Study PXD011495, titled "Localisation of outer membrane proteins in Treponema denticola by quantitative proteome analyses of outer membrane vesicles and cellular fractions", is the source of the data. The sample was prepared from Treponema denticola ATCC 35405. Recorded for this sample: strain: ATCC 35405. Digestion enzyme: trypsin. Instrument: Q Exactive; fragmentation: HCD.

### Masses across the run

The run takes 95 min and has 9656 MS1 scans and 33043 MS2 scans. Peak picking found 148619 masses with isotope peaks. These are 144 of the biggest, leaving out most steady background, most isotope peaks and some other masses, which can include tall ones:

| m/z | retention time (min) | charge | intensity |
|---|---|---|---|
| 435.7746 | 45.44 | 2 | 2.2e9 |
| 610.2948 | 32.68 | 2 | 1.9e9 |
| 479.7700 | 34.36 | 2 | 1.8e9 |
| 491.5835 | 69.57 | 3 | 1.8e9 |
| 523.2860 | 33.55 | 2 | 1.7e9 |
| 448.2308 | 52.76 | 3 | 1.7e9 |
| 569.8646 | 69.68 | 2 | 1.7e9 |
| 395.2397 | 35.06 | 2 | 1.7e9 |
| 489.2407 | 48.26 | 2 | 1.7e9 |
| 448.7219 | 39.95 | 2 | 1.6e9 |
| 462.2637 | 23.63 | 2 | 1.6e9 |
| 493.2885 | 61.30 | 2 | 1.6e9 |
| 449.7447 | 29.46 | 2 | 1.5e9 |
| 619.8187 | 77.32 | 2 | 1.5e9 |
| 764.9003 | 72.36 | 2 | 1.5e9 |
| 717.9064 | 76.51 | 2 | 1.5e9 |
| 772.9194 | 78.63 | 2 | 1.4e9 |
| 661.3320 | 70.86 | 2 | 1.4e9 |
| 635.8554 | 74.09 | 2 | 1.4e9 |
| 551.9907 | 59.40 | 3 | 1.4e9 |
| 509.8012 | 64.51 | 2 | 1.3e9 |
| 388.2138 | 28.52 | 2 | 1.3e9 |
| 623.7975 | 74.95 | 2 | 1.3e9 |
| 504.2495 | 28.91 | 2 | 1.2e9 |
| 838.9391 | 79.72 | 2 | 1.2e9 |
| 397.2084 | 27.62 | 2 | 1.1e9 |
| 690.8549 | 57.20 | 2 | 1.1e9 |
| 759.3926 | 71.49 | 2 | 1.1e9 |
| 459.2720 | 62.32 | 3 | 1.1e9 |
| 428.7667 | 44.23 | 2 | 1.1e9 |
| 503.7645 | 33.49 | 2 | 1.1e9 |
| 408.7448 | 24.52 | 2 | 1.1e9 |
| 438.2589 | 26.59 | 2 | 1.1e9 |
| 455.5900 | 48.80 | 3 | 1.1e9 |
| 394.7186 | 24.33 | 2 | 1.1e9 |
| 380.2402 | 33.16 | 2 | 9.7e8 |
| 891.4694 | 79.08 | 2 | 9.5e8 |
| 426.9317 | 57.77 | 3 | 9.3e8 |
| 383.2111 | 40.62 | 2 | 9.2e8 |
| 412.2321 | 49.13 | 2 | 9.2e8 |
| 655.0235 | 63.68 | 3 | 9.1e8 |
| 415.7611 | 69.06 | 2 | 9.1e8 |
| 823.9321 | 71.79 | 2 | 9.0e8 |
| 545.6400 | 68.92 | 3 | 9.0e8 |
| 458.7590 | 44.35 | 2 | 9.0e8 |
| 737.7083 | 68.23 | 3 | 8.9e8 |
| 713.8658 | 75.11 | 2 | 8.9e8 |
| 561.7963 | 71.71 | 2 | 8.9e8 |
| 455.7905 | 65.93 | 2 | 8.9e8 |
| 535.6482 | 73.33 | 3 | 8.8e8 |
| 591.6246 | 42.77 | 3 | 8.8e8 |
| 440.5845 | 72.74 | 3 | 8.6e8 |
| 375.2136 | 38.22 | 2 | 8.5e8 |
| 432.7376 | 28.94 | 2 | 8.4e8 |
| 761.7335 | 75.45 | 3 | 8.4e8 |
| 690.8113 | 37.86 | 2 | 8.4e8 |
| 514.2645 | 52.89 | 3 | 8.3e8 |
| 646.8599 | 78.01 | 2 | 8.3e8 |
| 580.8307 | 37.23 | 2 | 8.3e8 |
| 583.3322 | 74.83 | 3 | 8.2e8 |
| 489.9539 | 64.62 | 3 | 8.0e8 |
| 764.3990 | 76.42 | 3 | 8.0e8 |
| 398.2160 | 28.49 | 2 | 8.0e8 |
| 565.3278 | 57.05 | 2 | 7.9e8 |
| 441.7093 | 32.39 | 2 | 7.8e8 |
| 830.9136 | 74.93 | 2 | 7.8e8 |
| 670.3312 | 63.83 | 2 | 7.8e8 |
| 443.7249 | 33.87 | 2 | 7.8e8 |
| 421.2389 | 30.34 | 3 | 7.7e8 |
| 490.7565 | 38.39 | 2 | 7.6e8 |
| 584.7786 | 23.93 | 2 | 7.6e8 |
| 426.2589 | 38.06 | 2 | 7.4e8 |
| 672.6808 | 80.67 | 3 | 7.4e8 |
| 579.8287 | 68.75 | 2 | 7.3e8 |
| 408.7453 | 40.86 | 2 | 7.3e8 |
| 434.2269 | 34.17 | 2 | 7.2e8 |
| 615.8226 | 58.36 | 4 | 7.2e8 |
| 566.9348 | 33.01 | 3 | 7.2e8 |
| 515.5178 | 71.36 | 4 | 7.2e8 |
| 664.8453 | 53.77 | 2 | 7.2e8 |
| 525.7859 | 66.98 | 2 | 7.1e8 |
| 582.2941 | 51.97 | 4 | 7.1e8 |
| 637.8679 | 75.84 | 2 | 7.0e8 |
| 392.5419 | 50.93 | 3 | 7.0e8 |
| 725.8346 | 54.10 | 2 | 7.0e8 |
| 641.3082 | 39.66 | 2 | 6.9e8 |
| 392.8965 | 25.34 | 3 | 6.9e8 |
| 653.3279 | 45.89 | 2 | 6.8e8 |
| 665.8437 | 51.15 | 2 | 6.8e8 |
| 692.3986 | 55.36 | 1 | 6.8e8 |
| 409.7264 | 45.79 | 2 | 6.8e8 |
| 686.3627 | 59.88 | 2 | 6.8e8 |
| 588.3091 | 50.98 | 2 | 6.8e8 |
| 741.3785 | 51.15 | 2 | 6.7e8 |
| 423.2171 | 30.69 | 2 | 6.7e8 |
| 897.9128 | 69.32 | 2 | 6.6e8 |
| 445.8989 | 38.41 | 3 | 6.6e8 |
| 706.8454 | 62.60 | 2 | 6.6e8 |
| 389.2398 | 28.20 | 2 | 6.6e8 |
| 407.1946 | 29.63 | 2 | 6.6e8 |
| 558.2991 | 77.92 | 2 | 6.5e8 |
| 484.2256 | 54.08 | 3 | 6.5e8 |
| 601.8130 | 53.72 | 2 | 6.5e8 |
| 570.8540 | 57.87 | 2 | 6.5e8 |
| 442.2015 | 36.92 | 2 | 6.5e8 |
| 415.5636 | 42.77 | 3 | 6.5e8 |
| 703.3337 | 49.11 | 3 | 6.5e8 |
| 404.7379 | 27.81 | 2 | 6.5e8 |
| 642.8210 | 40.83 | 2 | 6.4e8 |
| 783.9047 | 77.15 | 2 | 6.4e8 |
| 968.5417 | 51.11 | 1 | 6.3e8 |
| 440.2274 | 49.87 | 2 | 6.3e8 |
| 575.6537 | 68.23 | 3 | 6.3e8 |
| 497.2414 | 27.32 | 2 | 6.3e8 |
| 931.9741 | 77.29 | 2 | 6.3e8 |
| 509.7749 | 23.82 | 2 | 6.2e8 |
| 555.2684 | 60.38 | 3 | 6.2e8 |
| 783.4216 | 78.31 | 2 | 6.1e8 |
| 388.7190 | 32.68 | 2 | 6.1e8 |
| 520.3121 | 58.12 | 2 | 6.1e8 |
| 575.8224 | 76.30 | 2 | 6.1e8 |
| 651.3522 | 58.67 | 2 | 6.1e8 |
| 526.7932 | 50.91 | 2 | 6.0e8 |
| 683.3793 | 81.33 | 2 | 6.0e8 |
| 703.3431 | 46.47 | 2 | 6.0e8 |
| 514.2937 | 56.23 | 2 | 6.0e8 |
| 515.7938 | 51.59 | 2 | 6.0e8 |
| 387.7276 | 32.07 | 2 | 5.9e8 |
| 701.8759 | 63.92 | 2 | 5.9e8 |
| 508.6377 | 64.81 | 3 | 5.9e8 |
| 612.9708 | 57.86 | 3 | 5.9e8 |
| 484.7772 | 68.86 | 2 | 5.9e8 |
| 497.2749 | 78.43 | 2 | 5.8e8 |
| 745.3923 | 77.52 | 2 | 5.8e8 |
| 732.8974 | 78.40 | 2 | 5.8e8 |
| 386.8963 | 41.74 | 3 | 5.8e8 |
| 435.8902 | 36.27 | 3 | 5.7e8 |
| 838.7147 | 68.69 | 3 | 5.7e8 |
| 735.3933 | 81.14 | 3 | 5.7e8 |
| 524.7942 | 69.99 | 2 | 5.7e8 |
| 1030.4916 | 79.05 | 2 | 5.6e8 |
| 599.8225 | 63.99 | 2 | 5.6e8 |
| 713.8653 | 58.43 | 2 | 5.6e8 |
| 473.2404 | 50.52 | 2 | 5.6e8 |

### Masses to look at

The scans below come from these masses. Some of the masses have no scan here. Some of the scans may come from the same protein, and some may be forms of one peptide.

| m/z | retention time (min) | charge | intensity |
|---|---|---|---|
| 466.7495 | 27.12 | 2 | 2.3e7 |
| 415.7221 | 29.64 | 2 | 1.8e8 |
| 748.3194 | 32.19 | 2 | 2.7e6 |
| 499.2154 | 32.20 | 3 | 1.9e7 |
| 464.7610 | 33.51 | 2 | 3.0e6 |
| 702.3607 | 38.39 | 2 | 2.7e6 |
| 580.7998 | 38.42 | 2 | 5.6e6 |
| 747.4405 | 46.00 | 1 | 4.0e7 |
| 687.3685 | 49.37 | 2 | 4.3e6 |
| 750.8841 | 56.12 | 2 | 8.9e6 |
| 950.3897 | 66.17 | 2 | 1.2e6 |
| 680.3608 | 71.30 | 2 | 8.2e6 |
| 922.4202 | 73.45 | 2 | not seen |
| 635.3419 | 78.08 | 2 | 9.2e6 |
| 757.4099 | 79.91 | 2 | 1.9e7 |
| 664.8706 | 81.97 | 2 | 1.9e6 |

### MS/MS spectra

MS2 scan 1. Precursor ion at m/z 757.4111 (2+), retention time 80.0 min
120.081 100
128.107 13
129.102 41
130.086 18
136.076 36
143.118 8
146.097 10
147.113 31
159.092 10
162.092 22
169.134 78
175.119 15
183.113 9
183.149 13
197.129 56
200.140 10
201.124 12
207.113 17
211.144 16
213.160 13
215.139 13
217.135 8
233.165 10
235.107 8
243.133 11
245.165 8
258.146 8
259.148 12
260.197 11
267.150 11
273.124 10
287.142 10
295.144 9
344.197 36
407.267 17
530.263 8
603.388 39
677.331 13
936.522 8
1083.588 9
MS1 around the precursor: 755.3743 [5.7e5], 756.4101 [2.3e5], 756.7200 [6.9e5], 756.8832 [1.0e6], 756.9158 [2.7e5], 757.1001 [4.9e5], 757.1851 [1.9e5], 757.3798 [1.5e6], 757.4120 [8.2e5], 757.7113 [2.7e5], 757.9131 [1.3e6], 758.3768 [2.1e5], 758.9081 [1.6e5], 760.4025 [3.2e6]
Interpretation: FSPVFFADPVFIK
Probability correct: 0.99
Competing matches: none
Ion assignments: immonium F = 120.081; y1-H2O = 129.102; y5 = 603.388; internal PVF = 344.197; y1 = 147.113; y1-NH3 = 130.086; y3 = 407.267; a2 = 207.113; internal PVFFAD = 677.331; y2 = 260.197; y9 = 1083.588; y8 = 936.522; b2 = 235.107

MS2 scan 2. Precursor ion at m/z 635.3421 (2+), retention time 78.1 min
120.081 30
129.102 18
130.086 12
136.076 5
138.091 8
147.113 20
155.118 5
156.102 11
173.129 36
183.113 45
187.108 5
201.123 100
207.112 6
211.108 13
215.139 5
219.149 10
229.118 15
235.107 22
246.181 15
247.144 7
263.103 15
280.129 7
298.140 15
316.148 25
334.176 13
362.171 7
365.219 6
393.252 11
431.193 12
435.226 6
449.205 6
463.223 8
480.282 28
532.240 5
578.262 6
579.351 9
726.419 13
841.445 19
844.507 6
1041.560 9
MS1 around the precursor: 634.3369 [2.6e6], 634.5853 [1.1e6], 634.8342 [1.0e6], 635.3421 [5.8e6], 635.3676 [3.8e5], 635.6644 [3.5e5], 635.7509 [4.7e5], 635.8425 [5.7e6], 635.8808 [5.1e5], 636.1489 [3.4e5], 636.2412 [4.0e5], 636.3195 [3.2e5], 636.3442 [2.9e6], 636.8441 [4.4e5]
Interpretation: EVSLDFVSFVK
Probability correct: 0.99
Competing matches: none
Ion assignments: a2 = 201.123; immonium F = 120.081; y4 = 480.282; b3 = 316.148; internal SF = 235.107; y1 = 147.113; y7 = 841.445; y1-H2O = 129.102; b3-H2O = 298.140; b2 = 229.118; y2 = 246.181; internal DF = 263.103; b2-H2O = 211.108; internal FVS = 334.176; y6 = 726.419; y1-NH3 = 130.086; y3 = 393.252; internal FV-CO = 219.149; y5 = 579.351; y9 = 1041.560; internal FV = 247.144; internal DFV = 362.171; internal DFVS = 449.205; internal SF-CO = 207.112; internal VS = 187.108

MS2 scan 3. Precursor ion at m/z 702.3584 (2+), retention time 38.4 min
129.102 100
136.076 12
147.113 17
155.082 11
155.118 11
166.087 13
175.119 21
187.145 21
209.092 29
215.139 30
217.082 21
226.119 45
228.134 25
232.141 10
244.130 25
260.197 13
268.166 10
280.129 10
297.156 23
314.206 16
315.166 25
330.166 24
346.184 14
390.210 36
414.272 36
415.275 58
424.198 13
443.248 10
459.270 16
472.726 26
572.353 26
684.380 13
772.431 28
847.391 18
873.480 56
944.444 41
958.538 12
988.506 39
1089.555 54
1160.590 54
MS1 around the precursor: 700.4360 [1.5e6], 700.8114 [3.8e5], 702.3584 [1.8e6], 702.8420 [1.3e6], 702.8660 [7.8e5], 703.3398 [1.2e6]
Interpretation: DKATDTAEIINGR
Probability correct: 0.99
Competing matches: none
Ion assignments: y8 = 873.480; y10 = 1089.555; y11 = 1160.590; b2-H2O = 226.119; y9 = 988.506; y7 = 772.431; y5 = 572.353; b3 = 315.166; b2 = 244.130; internal IN = 228.134; b3-H2O = 297.156; y1 = 175.119; internal TD = 217.082; y4 = 459.270; y3 = 346.184; y2 = 232.141

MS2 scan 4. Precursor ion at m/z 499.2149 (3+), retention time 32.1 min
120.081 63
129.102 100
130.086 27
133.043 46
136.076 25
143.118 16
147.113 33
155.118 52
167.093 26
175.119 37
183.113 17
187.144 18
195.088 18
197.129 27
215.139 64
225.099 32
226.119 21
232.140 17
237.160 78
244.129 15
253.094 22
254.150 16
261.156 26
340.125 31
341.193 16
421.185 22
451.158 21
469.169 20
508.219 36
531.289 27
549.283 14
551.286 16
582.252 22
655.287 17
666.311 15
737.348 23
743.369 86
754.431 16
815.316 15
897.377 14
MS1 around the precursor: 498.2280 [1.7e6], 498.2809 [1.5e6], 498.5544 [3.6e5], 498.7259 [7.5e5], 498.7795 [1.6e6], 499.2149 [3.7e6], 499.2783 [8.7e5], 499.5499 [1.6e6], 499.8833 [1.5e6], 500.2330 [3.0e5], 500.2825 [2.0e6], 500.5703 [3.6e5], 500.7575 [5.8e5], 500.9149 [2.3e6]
Interpretation: LESHDVC(+57.02)FSC(+57.02)NK
Probability correct: 0.99
Competing matches: none
Ion assignments: y1-H2O = 129.102; a2 = 215.139; immonium F = 120.081; immonium C(cam) = 133.043; y4 = 508.219; y1 = 147.113; internal SHD = 340.125; y1-NH3 = 130.086; y2 = 261.156; b5 = 582.252; y3 = 421.185; internal ESHD = 469.169; y5 = 655.287; y2-NH3 = 244.129; y6 = 815.316

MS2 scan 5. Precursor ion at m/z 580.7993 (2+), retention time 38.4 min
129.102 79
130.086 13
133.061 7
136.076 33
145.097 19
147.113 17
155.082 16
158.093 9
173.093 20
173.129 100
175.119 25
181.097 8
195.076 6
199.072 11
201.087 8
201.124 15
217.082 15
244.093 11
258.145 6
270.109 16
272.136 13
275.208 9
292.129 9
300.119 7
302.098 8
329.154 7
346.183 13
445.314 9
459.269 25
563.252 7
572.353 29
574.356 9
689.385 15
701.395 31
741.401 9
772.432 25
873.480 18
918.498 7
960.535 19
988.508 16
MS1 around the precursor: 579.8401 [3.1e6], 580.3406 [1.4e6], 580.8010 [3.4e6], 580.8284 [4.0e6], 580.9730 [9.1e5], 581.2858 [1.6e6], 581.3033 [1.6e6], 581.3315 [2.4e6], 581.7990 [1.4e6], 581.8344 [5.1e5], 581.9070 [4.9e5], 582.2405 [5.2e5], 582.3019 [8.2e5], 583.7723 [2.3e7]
Compared with scan 3, the neutral mass is about 243.12 Da lighter. Shared peaks include scan 3's y1, y3, y4, y5, y7, y8 and y9.
Interpretation: ATDTAEIINGR
Probability correct: 0.99
Competing matches: none
Ion assignments: y6 = 701.395; y5 = 572.353; y4 = 459.269; y1 = 175.119; y7 = 772.432; b2 = 173.093; a2 = 145.097; y8 = 873.480; b2-H2O = 155.082; y9 = 988.508; b3-H2O = 270.109; y3 = 346.183; y1-NH3 = 158.093; y3-NH3 = 329.154
Probable second peptide in the scan: SIGTIDEGLKK, 2+, precursor 580.83. Ions: y1 = 147.113; b2 = 201.124; b3 = 258.145; y2 = 275.208; y4 = 445.314; y5 = 574.356; y6 = 689.385; y9 = 960.535

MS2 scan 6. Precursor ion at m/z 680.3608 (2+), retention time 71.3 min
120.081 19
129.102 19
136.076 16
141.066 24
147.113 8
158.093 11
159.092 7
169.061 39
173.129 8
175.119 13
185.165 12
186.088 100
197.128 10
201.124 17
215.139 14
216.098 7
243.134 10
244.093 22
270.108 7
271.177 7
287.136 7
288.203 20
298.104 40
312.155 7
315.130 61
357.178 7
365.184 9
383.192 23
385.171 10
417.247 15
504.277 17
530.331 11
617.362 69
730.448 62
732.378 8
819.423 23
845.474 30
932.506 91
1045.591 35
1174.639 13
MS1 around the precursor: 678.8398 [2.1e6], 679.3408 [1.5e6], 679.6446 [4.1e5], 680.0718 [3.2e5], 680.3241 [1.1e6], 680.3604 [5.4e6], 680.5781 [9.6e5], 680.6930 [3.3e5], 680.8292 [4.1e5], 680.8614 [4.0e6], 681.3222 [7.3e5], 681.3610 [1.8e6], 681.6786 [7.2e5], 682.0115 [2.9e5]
Interpretation: ANELSDISIERI
Probability correct: 0.99
Competing matches: none
Ion assignments: b2 = 186.088; y8 = 932.506; y5 = 617.362; y6 = 730.448; b3 = 315.130; b3-NH3 = 298.104; b2-NH3 = 169.061; y9 = 1045.591; y7 = 845.474; internal NE = 244.093; y2 = 288.203; internal LS = 201.124; y3 = 417.247; internal EL-CO = 215.139; y10 = 1174.639; y4 = 530.331; a2 = 158.093; internal EL = 243.134; internal LS-CO = 173.129; a3 = 287.136; internal NE-CO = 216.098; internal NEL = 357.178; y2-NH3 = 271.177

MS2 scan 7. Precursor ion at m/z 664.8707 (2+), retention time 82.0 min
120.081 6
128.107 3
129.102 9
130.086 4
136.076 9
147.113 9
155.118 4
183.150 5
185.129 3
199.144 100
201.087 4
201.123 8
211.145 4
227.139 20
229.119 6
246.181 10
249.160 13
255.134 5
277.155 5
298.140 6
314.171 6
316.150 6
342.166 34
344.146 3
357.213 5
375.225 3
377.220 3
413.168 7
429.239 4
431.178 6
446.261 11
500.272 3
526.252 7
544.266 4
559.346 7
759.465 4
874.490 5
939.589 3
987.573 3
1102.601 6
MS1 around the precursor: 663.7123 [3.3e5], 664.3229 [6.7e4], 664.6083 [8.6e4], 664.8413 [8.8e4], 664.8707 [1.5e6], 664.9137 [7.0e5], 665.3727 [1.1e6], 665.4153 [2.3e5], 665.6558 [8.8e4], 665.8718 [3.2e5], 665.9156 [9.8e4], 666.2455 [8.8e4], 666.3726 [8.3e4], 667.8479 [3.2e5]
Interpretation: (+26.02)-SLDLDSIIAEVK
Probability correct: 0.85
Competing matches: another sequence or form (confidence 0.15)
Ion assignments: a2 = 199.144; b3 = 342.166; b2 = 227.139; y4 = 446.261; y2 = 246.181; y1 = 147.113; y1-H2O = 129.102; internal SI = 201.123; y5 = 559.346; internal DLDS = 431.178; internal LDS-H2O = 298.140; y10 = 1102.601; internal LD = 229.119; internal LDS = 316.150; a3 = 314.171; y8 = 874.490; y3-H2O = 357.213; y1-NH3 = 130.086; y4-NH3 = 429.239; y7 = 759.465; internal AE = 201.087; internal DLD = 344.146; y3 = 375.225; internal IA = 185.129; y9 = 987.573

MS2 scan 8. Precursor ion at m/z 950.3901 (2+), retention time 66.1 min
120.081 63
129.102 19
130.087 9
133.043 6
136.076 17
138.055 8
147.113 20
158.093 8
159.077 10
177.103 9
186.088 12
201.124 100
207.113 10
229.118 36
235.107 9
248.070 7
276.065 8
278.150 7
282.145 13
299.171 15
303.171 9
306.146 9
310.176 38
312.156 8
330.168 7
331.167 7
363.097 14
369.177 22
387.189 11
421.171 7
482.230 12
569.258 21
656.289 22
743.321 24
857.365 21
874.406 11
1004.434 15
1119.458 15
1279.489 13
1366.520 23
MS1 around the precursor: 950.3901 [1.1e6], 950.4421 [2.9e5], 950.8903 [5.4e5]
Interpretation: DITGFSC(+57.02)DFNSSSGDYK
Probability correct: 0.99
Competing matches: none
Ion assignments: a2 = 201.124; immonium F = 120.081; y2 = 310.176; b2 = 229.118; y7 = 743.321; y12 = 1366.520; y6 = 656.289; b4-H2O = 369.177; y8 = 857.365; y5 = 569.258; y1 = 147.113; y1-H2O = 129.102; immonium Y = 136.076; y10 = 1119.458; y9 = 1004.434; internal SC(+57.02)D = 363.097; y11 = 1279.489; y4 = 482.230; b4 = 387.189; internal FS-CO = 207.113; internal TG = 159.077; y1-NH3 = 130.087; internal FS = 235.107; internal TGF = 306.146; internal C(+57.02)D = 276.065; b3-H2O = 312.156; b3 = 330.168; internal SC(+57.02) = 248.070; immonium C(cam) = 133.043

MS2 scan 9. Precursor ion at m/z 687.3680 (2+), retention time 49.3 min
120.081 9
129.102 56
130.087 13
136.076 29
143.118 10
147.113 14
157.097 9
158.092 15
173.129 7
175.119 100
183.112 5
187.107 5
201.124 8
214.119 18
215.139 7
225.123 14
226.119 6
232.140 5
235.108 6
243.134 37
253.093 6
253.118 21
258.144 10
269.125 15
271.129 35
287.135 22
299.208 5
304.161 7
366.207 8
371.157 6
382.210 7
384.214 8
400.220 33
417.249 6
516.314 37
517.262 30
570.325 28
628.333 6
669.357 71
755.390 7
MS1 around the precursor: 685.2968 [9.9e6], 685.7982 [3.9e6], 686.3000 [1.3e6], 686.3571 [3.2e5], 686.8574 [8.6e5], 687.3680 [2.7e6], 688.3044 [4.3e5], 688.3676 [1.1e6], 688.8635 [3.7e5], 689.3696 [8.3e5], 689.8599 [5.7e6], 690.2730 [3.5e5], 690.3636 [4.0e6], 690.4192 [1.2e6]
Interpretation: none found

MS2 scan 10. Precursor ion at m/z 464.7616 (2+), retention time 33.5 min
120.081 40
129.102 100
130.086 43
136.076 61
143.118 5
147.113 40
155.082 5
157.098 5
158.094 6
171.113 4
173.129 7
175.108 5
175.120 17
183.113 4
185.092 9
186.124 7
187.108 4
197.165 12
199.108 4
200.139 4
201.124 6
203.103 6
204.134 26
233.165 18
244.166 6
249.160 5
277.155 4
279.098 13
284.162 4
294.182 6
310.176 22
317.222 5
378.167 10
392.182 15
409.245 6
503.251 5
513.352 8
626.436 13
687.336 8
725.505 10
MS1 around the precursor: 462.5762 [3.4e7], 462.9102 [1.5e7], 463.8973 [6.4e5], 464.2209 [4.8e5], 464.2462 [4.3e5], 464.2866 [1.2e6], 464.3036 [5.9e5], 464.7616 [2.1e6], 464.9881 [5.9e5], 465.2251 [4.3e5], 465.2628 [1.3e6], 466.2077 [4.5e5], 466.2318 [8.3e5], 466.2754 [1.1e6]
Interpretation: KIYDVYK
Probability correct: 0.98
Competing matches: none
Ion assignments: y1-H2O = 129.102; immonium Y = 136.076; y1-NH3 = 130.086; y1 = 147.113; y2 = 310.176; internal IYD = 392.182; internal YDV = 378.167; y5 = 687.336; y3 = 409.245; b4-NH3 = 503.251

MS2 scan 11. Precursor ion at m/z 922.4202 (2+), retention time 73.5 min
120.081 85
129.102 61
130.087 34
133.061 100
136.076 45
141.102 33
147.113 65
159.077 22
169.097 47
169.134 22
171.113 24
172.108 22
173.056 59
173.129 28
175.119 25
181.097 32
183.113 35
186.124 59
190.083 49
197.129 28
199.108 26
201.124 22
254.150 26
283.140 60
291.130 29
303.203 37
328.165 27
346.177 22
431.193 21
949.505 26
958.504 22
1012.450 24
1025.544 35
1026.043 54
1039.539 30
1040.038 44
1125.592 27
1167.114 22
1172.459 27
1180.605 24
Interpretation: NVPTFLC(+57.02)SEC(+57.02)VENFK
Probability correct: 0.60
Competing matches: another sequence or form (confidence 0.40)
Ion assignments: immonium F = 120.081; y1 = 147.113; y1-H2O = 129.102; a2 = 186.124; y1-NH3 = 130.087; y9 = 1172.459; y8 = 1012.450

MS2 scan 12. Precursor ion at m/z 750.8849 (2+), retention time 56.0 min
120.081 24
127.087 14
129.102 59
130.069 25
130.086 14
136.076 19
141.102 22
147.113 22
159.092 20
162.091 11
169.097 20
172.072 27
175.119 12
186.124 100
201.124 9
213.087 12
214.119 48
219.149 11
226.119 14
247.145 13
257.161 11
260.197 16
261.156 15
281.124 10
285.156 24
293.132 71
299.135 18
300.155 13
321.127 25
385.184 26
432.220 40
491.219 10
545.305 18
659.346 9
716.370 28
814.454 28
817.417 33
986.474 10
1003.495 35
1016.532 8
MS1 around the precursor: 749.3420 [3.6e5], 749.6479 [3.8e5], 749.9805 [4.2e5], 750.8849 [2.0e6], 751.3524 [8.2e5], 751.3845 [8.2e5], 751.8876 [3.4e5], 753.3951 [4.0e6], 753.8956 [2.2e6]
Interpretation: NVNGIWTGNIGNNK
Probability correct: 0.99
Competing matches: none
Ion assignments: a2 = 186.124; y1-H2O = 129.102; b2 = 214.119; y4 = 432.220; y9 = 1003.495; y8 = 817.417; y7 = 716.370; internal NG = 172.072; b4 = 385.184; internal NGI = 285.156; y1 = 147.113; immonium W = 159.092; y5 = 545.305; y2 = 261.156; y1-NH3 = 130.086; y9-NH3 = 986.474; y6 = 659.346

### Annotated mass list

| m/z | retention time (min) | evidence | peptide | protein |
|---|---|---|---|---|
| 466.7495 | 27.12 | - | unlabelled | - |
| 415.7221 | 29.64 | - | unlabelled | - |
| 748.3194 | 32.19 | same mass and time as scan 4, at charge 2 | LESHDVC(+57.02)FSC(+57.02)NK | Uncharacterized protein (Q73QF4) |
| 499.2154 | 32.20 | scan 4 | LESHDVC(+57.02)FSC(+57.02)NK | Uncharacterized protein (Q73QF4) |
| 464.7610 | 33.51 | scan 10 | KIYDVYK | DUF4097 domain-containing protein (Q73NW5) |
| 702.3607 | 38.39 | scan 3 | DKATDTAEIINGR | Methyl-accepting chemotaxis protein (Q73NZ1) |
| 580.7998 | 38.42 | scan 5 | ATDTAEIINGR | Methyl-accepting chemotaxis protein (Q73NZ1) |
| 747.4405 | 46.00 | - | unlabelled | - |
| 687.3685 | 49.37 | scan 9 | unlabelled | - |
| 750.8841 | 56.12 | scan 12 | NVNGIWTGNIGNNK | Uncharacterized protein (Q73QF4) |
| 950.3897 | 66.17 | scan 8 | DITGFSC(+57.02)DFNSSSGDYK | DUF4097 domain-containing protein (Q73NW5) |
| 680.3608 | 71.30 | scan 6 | ANELSDISIERI | Uncharacterized protein (Q73QF4) |
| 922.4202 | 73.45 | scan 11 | NVPTFLC(+57.02)SEC(+57.02)VENFK (uncertain) | Uncharacterized protein (Q73QF4), if the peptide is right |
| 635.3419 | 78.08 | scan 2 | EVSLDFVSFVK | Uncharacterized protein (Q73QF4) |
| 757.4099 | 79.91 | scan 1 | FSPVFFADPVFIK | Uncharacterized protein (Q73QF4) |
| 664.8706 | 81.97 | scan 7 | (+26.02)-SLDLDSIIAEVK | KRT1 of Homo sapiens (or a close relative), a contaminant |

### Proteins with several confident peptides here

- Scans 1, 2, 4, 6 and 12: 5 peptides of Uncharacterized protein (TDE_0489, Q73QF4). These scans cover residues 16-29, 107-118, 237-260 and 288-299 of its 299 residues. Scan 11 may belong here too.
- Scans 3 and 5: 2 peptides of Methyl-accepting chemotaxis protein (TDE_1009, Q73NZ1). These scans cover residues 48-60 of its 697 residues.
- Scans 8 and 10: 2 peptides of DUF4097 domain-containing protein (TDE_1037, Q73NW5). These scans cover residues 251-267 and 278-284 of its 303 residues.